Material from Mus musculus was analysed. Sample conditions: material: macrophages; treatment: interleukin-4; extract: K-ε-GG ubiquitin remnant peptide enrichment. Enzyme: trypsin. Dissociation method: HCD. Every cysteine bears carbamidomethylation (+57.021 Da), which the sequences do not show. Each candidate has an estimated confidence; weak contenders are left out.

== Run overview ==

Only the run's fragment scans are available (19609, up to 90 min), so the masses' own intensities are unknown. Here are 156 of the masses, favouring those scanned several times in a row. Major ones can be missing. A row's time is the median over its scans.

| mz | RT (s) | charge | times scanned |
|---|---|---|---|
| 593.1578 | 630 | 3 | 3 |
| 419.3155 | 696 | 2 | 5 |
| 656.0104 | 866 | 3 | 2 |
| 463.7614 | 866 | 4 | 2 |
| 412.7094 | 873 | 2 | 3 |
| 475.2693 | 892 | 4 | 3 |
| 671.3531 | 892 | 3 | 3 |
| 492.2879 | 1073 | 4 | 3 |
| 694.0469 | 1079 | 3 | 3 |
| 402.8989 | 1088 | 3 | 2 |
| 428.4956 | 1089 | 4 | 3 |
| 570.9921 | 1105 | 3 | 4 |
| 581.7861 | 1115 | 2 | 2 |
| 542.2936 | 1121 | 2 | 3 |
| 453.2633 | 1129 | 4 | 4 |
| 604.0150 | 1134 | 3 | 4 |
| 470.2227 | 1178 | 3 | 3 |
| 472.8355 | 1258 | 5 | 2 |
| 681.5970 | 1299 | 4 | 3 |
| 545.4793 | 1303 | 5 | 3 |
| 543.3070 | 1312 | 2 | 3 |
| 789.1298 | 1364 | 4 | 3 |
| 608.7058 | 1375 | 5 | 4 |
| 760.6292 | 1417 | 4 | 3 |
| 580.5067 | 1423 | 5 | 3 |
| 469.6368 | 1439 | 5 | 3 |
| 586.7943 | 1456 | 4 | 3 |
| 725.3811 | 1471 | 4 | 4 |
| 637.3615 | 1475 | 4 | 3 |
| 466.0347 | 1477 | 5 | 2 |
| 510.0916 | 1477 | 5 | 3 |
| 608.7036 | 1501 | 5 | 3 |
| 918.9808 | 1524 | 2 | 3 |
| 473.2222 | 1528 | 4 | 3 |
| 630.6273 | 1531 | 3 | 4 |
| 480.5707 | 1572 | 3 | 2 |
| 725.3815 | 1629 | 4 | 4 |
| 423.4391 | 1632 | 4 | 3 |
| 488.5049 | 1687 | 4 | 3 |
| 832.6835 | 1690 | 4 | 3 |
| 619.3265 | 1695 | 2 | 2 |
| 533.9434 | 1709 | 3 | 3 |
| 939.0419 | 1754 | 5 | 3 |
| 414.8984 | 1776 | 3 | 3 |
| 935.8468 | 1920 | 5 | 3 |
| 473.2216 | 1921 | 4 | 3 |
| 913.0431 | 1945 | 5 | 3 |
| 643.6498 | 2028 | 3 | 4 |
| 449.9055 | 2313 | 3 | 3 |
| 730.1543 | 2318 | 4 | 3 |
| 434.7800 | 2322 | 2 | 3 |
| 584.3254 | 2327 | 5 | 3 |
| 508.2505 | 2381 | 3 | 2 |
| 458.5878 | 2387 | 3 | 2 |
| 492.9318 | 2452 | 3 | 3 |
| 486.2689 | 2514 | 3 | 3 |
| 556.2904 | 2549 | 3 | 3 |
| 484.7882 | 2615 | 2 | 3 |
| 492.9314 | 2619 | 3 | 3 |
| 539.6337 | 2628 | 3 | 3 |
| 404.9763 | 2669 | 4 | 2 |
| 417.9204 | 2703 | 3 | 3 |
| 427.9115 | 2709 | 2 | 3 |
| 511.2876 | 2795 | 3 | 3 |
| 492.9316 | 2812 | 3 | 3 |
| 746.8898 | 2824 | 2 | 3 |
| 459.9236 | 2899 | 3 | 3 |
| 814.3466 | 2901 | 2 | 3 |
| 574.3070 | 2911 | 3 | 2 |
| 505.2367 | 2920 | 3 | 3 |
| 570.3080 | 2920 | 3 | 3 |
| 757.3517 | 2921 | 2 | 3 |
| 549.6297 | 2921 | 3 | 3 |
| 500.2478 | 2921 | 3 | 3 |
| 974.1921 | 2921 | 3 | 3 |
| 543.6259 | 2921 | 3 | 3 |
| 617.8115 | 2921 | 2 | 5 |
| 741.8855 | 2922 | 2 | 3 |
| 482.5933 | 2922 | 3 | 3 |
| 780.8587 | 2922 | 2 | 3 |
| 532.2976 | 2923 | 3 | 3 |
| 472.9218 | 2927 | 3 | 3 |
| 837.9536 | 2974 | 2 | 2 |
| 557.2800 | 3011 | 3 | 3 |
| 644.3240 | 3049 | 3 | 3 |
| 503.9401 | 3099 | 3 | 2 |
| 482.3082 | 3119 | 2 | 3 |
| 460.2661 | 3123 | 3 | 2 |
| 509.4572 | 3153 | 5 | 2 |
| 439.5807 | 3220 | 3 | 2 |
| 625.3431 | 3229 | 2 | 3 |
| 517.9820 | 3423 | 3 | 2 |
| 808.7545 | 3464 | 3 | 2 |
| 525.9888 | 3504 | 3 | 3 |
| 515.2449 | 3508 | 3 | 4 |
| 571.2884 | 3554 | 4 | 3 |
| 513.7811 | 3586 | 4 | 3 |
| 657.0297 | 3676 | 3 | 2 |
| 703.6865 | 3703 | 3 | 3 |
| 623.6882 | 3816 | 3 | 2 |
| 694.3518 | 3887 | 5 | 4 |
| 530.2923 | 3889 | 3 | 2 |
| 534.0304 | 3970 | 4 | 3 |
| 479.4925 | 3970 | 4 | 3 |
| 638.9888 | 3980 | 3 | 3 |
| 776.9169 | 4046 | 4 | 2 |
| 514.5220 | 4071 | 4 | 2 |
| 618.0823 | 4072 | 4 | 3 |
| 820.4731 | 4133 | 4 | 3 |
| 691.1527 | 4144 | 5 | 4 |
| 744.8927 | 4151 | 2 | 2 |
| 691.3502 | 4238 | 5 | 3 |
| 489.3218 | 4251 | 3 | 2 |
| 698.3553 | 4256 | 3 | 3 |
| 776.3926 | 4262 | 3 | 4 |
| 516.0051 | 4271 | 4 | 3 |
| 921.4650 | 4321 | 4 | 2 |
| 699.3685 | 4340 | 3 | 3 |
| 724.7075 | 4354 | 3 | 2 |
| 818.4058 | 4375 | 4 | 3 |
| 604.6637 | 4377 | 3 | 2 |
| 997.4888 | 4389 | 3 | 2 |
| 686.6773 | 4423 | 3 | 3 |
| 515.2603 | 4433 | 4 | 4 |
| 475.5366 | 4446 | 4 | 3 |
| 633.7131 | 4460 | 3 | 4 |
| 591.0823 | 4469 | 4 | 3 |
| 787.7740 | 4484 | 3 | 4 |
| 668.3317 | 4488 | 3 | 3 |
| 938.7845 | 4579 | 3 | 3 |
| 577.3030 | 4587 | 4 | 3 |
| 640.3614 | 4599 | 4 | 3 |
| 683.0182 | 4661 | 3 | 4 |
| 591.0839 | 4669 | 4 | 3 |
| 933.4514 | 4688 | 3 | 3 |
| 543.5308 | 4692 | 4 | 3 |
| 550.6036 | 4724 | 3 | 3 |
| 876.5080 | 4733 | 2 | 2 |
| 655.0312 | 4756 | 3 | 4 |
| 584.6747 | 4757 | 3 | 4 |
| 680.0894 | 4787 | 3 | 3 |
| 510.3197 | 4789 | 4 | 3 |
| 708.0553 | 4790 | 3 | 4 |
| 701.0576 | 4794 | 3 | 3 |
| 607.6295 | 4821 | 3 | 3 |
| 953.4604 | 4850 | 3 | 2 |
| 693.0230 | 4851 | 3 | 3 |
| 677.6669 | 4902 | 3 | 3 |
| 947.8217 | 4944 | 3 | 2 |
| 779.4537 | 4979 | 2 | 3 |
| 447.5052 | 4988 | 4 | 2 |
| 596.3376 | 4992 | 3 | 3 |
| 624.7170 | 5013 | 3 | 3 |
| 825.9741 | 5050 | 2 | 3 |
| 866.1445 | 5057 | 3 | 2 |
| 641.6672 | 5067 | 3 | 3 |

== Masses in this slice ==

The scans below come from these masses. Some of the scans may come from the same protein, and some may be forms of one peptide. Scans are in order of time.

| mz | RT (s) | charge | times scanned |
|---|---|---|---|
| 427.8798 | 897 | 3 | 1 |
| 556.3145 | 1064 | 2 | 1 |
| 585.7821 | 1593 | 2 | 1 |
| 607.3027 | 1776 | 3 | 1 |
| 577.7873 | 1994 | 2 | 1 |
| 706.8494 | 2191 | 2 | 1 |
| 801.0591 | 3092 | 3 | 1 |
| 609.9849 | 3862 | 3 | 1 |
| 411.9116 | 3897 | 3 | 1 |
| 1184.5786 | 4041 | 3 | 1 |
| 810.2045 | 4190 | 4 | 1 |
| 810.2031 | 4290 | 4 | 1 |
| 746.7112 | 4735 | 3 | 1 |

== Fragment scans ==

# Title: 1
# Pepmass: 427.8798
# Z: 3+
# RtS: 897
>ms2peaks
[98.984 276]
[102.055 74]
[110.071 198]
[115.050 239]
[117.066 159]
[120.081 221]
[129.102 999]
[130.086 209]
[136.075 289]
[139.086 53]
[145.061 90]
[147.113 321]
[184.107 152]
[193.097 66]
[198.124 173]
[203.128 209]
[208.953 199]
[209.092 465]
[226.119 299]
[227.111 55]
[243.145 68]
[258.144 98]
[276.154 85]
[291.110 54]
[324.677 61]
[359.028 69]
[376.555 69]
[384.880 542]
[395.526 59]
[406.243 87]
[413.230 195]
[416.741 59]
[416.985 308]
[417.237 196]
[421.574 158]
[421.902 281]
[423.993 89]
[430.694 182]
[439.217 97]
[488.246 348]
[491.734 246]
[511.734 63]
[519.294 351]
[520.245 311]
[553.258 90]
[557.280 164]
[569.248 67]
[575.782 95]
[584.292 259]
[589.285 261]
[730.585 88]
Annotated peaks: y1 at 147.113, y2 at 276.154, y3 at 439.217, y4 at 553.258, y7²⁺ at 520.245, y8²⁺ at 584.292, b2 at 243.145, y1-H2O at 129.102, y1-NH3 at 130.086, y2-H2O at 258.144, y7-CH4SO²⁺ at 488.246, y7-NH3²⁺ at 511.734, y8-NH3²⁺ at 575.782, b2-NH3 at 226.119, Imm-E at 102.055, Imm-Y at 136.075
Suggested sequence: NKPK(gg)M(ox)NYEK
Conf.: 99%

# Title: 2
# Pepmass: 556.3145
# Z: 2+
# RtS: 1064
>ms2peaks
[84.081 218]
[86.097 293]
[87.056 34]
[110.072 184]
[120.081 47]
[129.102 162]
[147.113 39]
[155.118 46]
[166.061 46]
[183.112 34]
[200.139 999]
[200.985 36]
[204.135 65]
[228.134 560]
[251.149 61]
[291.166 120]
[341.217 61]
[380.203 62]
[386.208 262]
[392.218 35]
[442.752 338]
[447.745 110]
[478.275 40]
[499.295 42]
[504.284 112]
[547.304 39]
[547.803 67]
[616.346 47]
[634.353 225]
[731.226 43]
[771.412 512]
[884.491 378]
Annotated peaks: y1 at 147.113, y2 at 204.135, y3 at 291.166, y4 at 392.218, y5 at 634.353, y6 at 771.412, y6²⁺ at 386.208, y7 at 884.491, y7²⁺ at 442.752, y8²⁺ at 499.295, b2 at 228.134, b3 at 341.217, b4 at 478.275, y1-H2O at 129.102, y5-H2O at 616.346, a1 at 87.056, a2 at 200.139, parent-H2O²⁺ at 547.304, parent-NH3²⁺ at 547.803, int IH at 251.149, int HK(gg) at 380.203, Imm-K-NH3 at 84.081, Imm-L/I at 86.097, Imm-H at 110.072
Suggested sequence: NIIHK(gg)TSGK
Conf.: 99%

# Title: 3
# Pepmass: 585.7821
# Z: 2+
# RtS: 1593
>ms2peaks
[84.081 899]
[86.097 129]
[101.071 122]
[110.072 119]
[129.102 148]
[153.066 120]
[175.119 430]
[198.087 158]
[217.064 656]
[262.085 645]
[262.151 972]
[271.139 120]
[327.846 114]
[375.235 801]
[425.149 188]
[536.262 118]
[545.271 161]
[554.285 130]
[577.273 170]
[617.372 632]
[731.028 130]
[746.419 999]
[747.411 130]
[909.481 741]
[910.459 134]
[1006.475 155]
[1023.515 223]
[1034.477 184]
Annotated peaks: y1 at 175.119, y2 at 262.151, y3 at 375.235, y4 at 617.372, y5 at 746.419, y6 at 909.481, y7 at 1023.515, b2 at 262.085, b3 at 425.149, b2-CH4SO at 198.087, parent-NH3²⁺ at 577.273, Imm-L/I at 86.097
Suggested sequence: M(ox)NYEK(gg)LSR
Conf.: 99%

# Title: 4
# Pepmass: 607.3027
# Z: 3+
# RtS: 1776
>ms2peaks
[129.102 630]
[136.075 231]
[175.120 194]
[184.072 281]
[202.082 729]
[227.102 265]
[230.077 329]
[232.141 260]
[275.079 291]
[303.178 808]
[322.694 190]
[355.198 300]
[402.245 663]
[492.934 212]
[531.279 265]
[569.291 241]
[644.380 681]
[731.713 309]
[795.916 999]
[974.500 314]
Annotated peaks: -
Suggested sequence: unknown

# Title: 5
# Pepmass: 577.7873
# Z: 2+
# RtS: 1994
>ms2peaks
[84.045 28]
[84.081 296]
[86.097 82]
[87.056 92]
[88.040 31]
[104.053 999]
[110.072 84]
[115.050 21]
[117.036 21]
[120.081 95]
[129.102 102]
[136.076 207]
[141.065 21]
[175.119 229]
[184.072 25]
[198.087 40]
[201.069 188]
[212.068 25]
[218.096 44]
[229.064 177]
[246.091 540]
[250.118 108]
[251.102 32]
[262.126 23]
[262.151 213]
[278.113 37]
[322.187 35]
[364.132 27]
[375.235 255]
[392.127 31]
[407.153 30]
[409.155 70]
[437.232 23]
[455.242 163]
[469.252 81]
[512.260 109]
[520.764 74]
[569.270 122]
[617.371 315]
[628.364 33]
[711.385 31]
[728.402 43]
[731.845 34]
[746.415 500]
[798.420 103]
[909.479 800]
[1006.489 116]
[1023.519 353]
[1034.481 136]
Against scan 3, the neutral mass is about 15.99 Da lighter. Shared peaks include that scan's y1, y2, y3, y4, y5, y6 and y7. Shifted by that mass: scan 3's b2 to 246.091, b3 to 409.155.
Annotated peaks: y1 at 175.119, y2 at 262.151, y3 at 375.235, y4 at 617.371, y5 at 746.415, y6 at 909.479, y6²⁺ at 455.242, y7 at 1023.519, y7²⁺ at 512.260, b2 at 246.091, b3 at 409.155, y5-H2O at 728.402, y7-NH3 at 1006.489, b2-NH3 at 229.064, b3-NH3 at 392.127, a2 at 218.096, parent-NH3²⁺ at 569.270, int NY-CO at 250.118, int NY at 278.113, int NYE at 407.153, Imm-E-H2O at 84.045, Imm-L/I at 86.097, Imm-N at 87.056, Imm-M at 104.053, Imm-Y at 136.076
Suggested sequence: MNYEK(gg)LSR
Conf.: 99%

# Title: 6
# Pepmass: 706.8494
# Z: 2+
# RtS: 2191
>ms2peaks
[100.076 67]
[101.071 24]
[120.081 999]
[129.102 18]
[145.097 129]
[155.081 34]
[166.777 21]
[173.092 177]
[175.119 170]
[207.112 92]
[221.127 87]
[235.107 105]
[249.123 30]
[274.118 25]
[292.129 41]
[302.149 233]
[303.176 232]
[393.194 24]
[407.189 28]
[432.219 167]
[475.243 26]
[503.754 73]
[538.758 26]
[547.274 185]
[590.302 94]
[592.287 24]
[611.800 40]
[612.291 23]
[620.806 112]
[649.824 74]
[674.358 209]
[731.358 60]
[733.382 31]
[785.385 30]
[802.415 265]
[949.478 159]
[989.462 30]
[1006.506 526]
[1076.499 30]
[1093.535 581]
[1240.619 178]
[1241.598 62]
Annotated peaks: y1 at 175.119, y2 at 303.176, y3 at 432.219, y4 at 674.358, y5 at 802.415, y6 at 949.478, y6²⁺ at 475.243, y7 at 1006.506, y7²⁺ at 503.754, y8 at 1093.535, y8²⁺ at 547.274, y9 at 1240.619, y9²⁺ at 620.806, b2 at 173.092, b4 at 407.189, y5-NH3 at 785.385, y5-NH3²⁺ at 393.194, y8-NH3 at 1076.499, y8-NH3²⁺ at 538.758, y9-H2O²⁺ at 611.800, y9-NH3²⁺ at 612.291, b2-H2O at 155.081, b3-H2O at 302.149, a2 at 145.097, int FS-CO at 207.112, int TF-CO at 221.127, int FS at 235.107, int TF at 249.123, int FSG-H2O at 274.118, int FSG at 292.129, Imm-Q at 101.071, Imm-F at 120.081
Suggested sequence: ATFSGFQK(gg)EQR
Conf.: 99%

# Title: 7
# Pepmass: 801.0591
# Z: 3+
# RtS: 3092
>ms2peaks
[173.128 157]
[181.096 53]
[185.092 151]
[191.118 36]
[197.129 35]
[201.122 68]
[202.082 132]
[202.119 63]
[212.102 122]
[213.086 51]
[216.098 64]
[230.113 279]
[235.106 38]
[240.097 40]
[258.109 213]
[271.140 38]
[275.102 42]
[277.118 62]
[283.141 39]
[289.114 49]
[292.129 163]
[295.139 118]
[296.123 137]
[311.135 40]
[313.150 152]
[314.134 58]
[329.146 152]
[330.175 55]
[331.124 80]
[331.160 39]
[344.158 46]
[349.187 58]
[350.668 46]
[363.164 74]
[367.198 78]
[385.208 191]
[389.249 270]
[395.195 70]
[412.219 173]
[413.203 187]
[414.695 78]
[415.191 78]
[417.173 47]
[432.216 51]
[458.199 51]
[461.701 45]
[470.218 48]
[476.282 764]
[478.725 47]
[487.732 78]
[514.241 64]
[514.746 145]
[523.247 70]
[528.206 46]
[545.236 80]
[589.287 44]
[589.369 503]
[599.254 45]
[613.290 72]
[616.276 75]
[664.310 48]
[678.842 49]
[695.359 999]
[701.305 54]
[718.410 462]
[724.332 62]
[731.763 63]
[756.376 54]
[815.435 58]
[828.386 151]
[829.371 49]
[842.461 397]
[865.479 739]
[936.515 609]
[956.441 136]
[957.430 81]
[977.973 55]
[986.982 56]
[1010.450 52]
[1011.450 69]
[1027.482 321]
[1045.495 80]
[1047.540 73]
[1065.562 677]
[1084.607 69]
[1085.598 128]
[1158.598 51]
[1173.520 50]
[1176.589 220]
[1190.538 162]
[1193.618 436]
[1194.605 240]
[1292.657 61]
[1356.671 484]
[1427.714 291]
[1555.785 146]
Annotated peaks: y2 at 389.249, y3 at 476.282, y4 at 589.369, y5 at 718.410, y6 at 865.479, y7 at 936.515, y8 at 1065.562, y9 at 1193.618, y10 at 1356.671, y10²⁺ at 678.842, y11 at 1427.714, y12 at 1555.785, b2 at 230.113, b3 at 331.160, b10 at 1045.495, y8-H2O at 1047.540, y9-NH3 at 1176.589, y16-NH3²⁺ at 977.973, b2-H2O at 212.102, b2-NH3 at 213.086, b3-H2O at 313.150, b3-NH3 at 314.134, b4-H2O at 412.219, b4-NH3 at 413.203, b6-H2O at 613.290, b7-NH3 at 701.305, b8-H2O at 828.386, b8-NH3 at 829.371, b9-H2O at 956.441, b9-NH3 at 957.430, b10-H2O at 1027.482, b11-H2O at 1190.538, a2 at 202.119, int TV-CO at 173.128, int TV at 201.122, int SN at 202.082, int SQ at 216.098, int AY at 235.106, int QE-H2O at 240.097, int QE at 258.109, int FE at 277.118, int SNS at 289.114, int YQ at 292.129, int QEA-H2O at 311.135, int QEA at 329.146, int SK(gg) at 330.175, int SQQ at 344.158, int QAY at 363.164, int SQQA at 415.191, int SNSQ at 417.173, int NSQQ at 458.199
Suggested sequence: QTTVSNSQQAYQEAFEISK(gg)K
Conf.: 95%

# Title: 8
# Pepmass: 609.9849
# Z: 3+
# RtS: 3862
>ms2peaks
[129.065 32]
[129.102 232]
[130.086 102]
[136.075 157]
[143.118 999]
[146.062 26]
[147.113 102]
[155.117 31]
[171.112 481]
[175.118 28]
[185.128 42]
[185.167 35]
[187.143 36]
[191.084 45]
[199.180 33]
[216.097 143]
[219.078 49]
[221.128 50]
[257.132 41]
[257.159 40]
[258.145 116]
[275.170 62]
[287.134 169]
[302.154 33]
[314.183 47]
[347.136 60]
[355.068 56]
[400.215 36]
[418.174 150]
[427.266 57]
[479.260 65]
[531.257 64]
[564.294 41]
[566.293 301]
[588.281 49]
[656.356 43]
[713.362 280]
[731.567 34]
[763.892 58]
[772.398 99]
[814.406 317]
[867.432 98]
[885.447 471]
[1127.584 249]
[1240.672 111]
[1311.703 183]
Annotated peaks: y1 at 147.113, y2 at 275.170, y4 at 479.260, y5 at 566.293, y6 at 713.362, y7 at 814.406, y8 at 885.447, y9 at 1127.584, y9²⁺ at 564.294, y10 at 1240.672, y11 at 1311.703, y11²⁺ at 656.356, b2 at 171.112, b3 at 302.154, b6 at 588.281, y1-H2O at 129.102, y1-NH3 at 130.086, y2-H2O at 257.159, y2-NH3 at 258.145, y8-H2O at 867.432, a2 at 143.118, int AL at 185.128, int MS-CO at 191.084, int SQ at 216.097, int MS at 219.078, int SQA at 287.134, int K(gg)A at 314.183, int MSQ at 347.136, int MSQA at 418.174, int ALK(gg) at 427.266
Suggested sequence: AVMSQALK(gg)ATFSGFQK
Conf.: 99%

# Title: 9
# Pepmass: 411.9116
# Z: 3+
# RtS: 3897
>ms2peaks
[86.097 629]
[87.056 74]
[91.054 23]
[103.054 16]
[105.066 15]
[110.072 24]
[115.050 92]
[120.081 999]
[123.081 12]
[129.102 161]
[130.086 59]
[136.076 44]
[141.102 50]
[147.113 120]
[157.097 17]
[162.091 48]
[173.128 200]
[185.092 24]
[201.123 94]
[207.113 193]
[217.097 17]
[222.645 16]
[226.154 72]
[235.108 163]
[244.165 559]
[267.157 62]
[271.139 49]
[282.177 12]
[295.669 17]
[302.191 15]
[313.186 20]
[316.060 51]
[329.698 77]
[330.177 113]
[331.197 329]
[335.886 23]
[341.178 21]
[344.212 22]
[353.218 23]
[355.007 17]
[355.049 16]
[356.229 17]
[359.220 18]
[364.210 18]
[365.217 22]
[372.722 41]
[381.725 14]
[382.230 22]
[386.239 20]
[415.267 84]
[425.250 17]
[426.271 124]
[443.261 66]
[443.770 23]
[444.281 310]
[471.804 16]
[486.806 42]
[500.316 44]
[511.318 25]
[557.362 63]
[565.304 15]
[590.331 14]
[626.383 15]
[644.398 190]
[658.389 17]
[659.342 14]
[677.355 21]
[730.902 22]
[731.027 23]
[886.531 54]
Annotated peaks: y1 at 147.113, y2 at 244.165, y3 at 331.197, y4 at 444.281, y4²⁺ at 222.645, y5 at 557.362, y6 at 644.398, y7 at 886.531, y7²⁺ at 443.770, y8²⁺ at 500.316, b2 at 235.108, b4 at 590.331, b4²⁺ at 295.669, b5 at 677.355, y1-H2O at 129.102, y1-NH3 at 130.086, y2-H2O at 226.154, y3-H2O at 313.186, y3-H2O²⁺ at 157.097, y4-H2O at 426.271, y6-H2O at 626.383, b2-H2O at 217.097, b3-H2O at 330.177, b7-H2O²⁺ at 443.261, a2 at 207.113, int SL-CO at 173.128, int SP at 185.092, int SL at 201.123, int LK(gg) at 356.229, Imm-L/I at 86.097, Imm-F at 120.081
Suggested sequence: FSLK(gg)SILSPK
Conf.: 99%

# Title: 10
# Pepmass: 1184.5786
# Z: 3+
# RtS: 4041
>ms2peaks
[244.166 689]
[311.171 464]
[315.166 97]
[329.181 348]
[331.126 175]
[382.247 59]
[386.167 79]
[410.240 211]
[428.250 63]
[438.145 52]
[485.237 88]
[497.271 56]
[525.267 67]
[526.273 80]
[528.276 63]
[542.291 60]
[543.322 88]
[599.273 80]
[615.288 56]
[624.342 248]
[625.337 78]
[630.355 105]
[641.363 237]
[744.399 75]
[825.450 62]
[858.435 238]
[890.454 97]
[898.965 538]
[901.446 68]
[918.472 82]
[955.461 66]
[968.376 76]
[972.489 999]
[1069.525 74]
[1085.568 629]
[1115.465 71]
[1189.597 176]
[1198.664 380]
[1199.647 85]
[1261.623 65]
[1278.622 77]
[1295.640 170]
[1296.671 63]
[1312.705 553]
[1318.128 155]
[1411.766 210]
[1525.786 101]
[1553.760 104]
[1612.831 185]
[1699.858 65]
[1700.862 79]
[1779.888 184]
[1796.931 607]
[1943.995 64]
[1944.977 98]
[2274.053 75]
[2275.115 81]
Annotated peaks: y2 at 244.166, y4 at 543.322, y5 at 630.355, y6 at 744.399, y7 at 858.435, y8 at 972.489, y9 at 1085.568, y10 at 1198.664, y11 at 1312.705, y12 at 1411.766, y13 at 1525.786, y14 at 1612.831, y15 at 1699.858, y16 at 1796.931, y16²⁺ at 898.965, y17 at 1943.995, b3 at 329.181, b4 at 428.250, b5 at 542.291, b6 at 641.363, b8 at 918.472, b11 at 1278.622, y8-NH3 at 955.461, y16-NH3 at 1779.888, y16-NH3²⁺ at 890.454, y27-H2O²⁺ at 1553.760, b3-H2O at 311.171, b4-H2O at 410.240, b5-NH3 at 525.267, b6-NH3 at 624.342, b8-NH3 at 901.446, int NTV at 315.166, int SQD at 331.126, int PSSN at 386.167, int NYC at 438.145, int PSSNV at 485.237, int PSSNVN at 599.273, y15 iso1 at 1700.862
Suggested sequence: LNTVNVNYCSISQDFPSSNVNLLNNNSGK(gg)PK
Conf.: 99%

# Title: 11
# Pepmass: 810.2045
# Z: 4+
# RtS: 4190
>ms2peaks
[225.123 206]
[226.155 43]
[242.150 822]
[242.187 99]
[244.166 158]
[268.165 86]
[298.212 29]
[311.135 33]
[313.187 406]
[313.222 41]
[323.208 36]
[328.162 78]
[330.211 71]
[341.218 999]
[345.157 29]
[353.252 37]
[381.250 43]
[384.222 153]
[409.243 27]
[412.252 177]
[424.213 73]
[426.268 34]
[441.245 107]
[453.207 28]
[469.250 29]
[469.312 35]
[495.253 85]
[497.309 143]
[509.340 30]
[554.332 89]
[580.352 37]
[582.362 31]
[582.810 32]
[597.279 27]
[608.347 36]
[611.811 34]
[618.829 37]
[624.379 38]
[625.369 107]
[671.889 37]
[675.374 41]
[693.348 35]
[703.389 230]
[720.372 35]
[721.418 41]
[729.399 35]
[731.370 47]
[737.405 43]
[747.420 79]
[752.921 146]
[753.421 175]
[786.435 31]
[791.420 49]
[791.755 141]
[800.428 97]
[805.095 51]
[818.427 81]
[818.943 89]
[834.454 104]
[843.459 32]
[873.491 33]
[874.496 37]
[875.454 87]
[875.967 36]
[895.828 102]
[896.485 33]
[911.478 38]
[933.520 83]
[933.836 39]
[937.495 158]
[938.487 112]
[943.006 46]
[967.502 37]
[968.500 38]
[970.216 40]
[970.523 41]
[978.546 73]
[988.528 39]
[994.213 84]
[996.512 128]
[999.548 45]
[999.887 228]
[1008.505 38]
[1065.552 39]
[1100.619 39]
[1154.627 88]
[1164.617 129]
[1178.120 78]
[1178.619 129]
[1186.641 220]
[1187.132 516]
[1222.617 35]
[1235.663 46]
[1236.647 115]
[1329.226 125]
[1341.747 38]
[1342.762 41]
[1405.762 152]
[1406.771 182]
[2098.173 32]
Annotated peaks: y2 at 244.166, y3 at 341.218, y4 at 412.252, y6 at 582.362, y7 at 729.399, y8 at 800.428, y9 at 937.495, y9²⁺ at 469.250, y11 at 1164.617, y11²⁺ at 582.810, y12 at 1235.663, y14 at 1405.762, y14²⁺ at 703.389, y15²⁺ at 752.921, y16²⁺ at 818.427, y17²⁺ at 875.454, y20²⁺ at 996.512, y24²⁺ at 1186.641, y24³⁺ at 791.420, y27²⁺ at 1342.762, y30³⁺ at 999.548, b2 at 242.150, b3 at 313.187, b4 at 441.245, b5 at 554.332, b6 at 625.369, y2-H2O at 226.155, y3-H2O at 323.208, y9-CH4SO at 873.491, y11-CH4SO at 1100.619, y16-CH4SO²⁺ at 786.435, y17-CH4SO²⁺ at 843.459, y24-CH4SO²⁺ at 1154.627, y24-NH3²⁺ at 1178.120, b2-NH3 at 225.123, b4-NH3 at 424.213, b6-NH3 at 608.347, b7-NH3 at 721.418, int LK at 242.187, int PGL at 268.165, int LAL at 298.212, int ALK at 313.222, int QAQ at 328.162, int NMV at 345.157, int PGLI at 381.250, int AQLA at 384.222, int QLAL at 426.268, y15²⁺ iso1 at 753.421, y9-CH4SO iso1 at 874.496, y24-NH3²⁺ iso1 at 1178.619, y14 iso1 at 1406.771
Suggested sequence: IQAQLALKPGLIGNANMVGLANLHAM(ox)GIAPPK
Conf.: 99%

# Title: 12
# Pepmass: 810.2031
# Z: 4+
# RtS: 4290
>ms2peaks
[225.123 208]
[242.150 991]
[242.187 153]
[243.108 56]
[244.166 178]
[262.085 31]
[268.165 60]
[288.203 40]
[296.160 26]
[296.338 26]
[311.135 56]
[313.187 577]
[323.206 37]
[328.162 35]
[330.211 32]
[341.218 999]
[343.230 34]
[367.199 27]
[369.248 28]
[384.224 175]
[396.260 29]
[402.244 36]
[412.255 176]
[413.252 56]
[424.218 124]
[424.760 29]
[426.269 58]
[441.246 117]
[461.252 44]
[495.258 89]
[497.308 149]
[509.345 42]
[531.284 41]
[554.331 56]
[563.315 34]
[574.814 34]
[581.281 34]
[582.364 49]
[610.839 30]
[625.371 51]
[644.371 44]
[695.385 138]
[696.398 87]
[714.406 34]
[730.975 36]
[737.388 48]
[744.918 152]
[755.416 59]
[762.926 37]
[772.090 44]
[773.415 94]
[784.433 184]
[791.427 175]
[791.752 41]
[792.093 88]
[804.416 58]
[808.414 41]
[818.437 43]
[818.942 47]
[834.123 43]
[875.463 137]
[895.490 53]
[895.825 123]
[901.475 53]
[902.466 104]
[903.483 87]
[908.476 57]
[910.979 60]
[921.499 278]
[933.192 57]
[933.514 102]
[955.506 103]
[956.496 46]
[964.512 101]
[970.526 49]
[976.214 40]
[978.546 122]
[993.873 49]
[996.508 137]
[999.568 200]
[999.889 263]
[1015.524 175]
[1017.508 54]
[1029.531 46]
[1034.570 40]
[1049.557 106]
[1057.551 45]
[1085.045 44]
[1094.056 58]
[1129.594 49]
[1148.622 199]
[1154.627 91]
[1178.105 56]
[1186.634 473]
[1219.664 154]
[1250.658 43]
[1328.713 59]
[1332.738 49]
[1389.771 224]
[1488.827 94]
The same precursor as scan 11, but 2 min later. A modification may sit on another residue here, which would move the fragments between the two sites. The peaks in common include that scan's y4, y6, y16²⁺, y17²⁺, y20²⁺, y24²⁺, y24³⁺ and y30³⁺.
Annotated peaks: y2 at 244.166, y3 at 341.218, y4 at 412.255, y6 at 582.364, y8 at 784.433, y9 at 921.499, y9²⁺ at 461.252, y10 at 1034.570, y11 at 1148.622, y11²⁺ at 574.814, y12 at 1219.664, y13 at 1332.738, y14 at 1389.771, y14²⁺ at 695.385, y15 at 1488.827, y15²⁺ at 744.918, y16²⁺ at 818.437, y17²⁺ at 875.463, y18²⁺ at 910.979, y20²⁺ at 996.508, y24²⁺ at 1186.634, y24³⁺ at 791.427, y25²⁺ at 1250.658, y25³⁺ at 834.123, y27³⁺ at 895.490, y28³⁺ at 933.192, y30³⁺ at 999.568, b2 at 242.150, b3 at 313.187, b4 at 441.246, b5 at 554.331, b6 at 625.371, b26²⁺ at 1328.713, y3-H2O at 323.206, y18-NH3²⁺ at 902.466, y20-CH4SO²⁺ at 964.512, y23-NH3²⁺ at 1129.594, y24-CH4SO²⁺ at 1154.627, y24-NH3²⁺ at 1178.105, b2-NH3 at 225.123, b3-NH3 at 296.160, b4-NH3 at 424.218, a4 at 413.252, int LK at 242.187, int GNA at 243.108, int NM(ox) at 262.085, int PGL at 268.165, int QAQ at 328.162, int AQLA at 384.224, int LKPG at 396.260, int QLAL at 426.269, y16²⁺ iso1 at 818.942, y27³⁺ iso1 at 895.825
Suggested sequence: IQAQLALKPGLIGNANM(ox)VGLANLHAMGIAPPK
Conf.: 99%

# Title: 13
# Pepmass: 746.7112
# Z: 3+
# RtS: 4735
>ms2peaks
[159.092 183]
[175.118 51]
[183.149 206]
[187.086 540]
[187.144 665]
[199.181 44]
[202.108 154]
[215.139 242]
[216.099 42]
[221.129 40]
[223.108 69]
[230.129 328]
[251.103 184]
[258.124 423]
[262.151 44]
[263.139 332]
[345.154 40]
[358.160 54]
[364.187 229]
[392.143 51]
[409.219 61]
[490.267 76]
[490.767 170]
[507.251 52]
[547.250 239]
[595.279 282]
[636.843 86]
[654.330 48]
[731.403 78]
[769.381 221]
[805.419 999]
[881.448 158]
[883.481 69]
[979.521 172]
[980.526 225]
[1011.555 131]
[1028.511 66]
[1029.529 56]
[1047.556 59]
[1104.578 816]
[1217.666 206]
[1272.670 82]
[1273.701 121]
Annotated peaks: y1 at 175.118, y2 at 262.151, y3 at 409.219, y5 at 595.279, y7 at 805.419, y8 at 1047.556, y9 at 1104.578, y10 at 1217.666, b2 at 258.124, b3 at 345.154, a2 at 230.129, int DEL at 358.160, int FDE at 392.143, Imm-W at 159.092
Suggested sequence: AWSATFDELIGK(gg)PIGEFSR
Conf.: 99%

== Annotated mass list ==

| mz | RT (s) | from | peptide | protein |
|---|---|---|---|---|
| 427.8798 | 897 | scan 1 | NKPK(gg)M(ox)NYEK | Ets2 (or a close relative) |
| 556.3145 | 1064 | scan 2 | NIIHK(gg)TSGK | Ets2 |
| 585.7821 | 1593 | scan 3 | M(ox)NYEK(gg)LSR | Ets2 (or a close relative) |
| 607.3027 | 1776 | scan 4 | no label | - |
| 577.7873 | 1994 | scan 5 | MNYEK(gg)LSR | Ets2 (or a close relative) |
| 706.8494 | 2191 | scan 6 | ATFSGFQK(gg)EQR | Ets2 |
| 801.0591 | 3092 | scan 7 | QTTVSNSQQAYQEAFEISK(gg)K | Ywhab |
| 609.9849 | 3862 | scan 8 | AVMSQALK(gg)ATFSGFQK | Ets2 |
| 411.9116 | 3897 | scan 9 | FSLK(gg)SILSPK | Slc7a1 |
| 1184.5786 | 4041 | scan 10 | LNTVNVNYCSISQDFPSSNVNLLNNNSGK(gg)PK | Ets2 |
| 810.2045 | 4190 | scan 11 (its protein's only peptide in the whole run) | IQAQLALKPGLIGNANMVGLANLHAM(ox)GIAPPK | Prpf3 (rests on one peptide) |
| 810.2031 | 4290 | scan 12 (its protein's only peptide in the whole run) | IQAQLALKPGLIGNANM(ox)VGLANLHAMGIAPPK | Prpf3 (rests on one peptide) |
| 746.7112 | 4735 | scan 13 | AWSATFDELIGK(gg)PIGEFSR | Slc7a1 |

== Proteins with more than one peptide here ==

- Scans 1, 2, 3, 5, 6, 8 and 10: 6 peptides of Protein C-ets-2 (Ets2, P15037). These scans cover residues 77-95, 243-273, 407-418 and 427-435 of its 468 residues. 2 of the peptides could also come from a close relative.
- Scans 9 and 13: 2 peptides of High affinity cationic amino acid transporter 1 (Slc7a1, Q09143). These scans cover residues 131-149 and 468-477 of its 622 residues.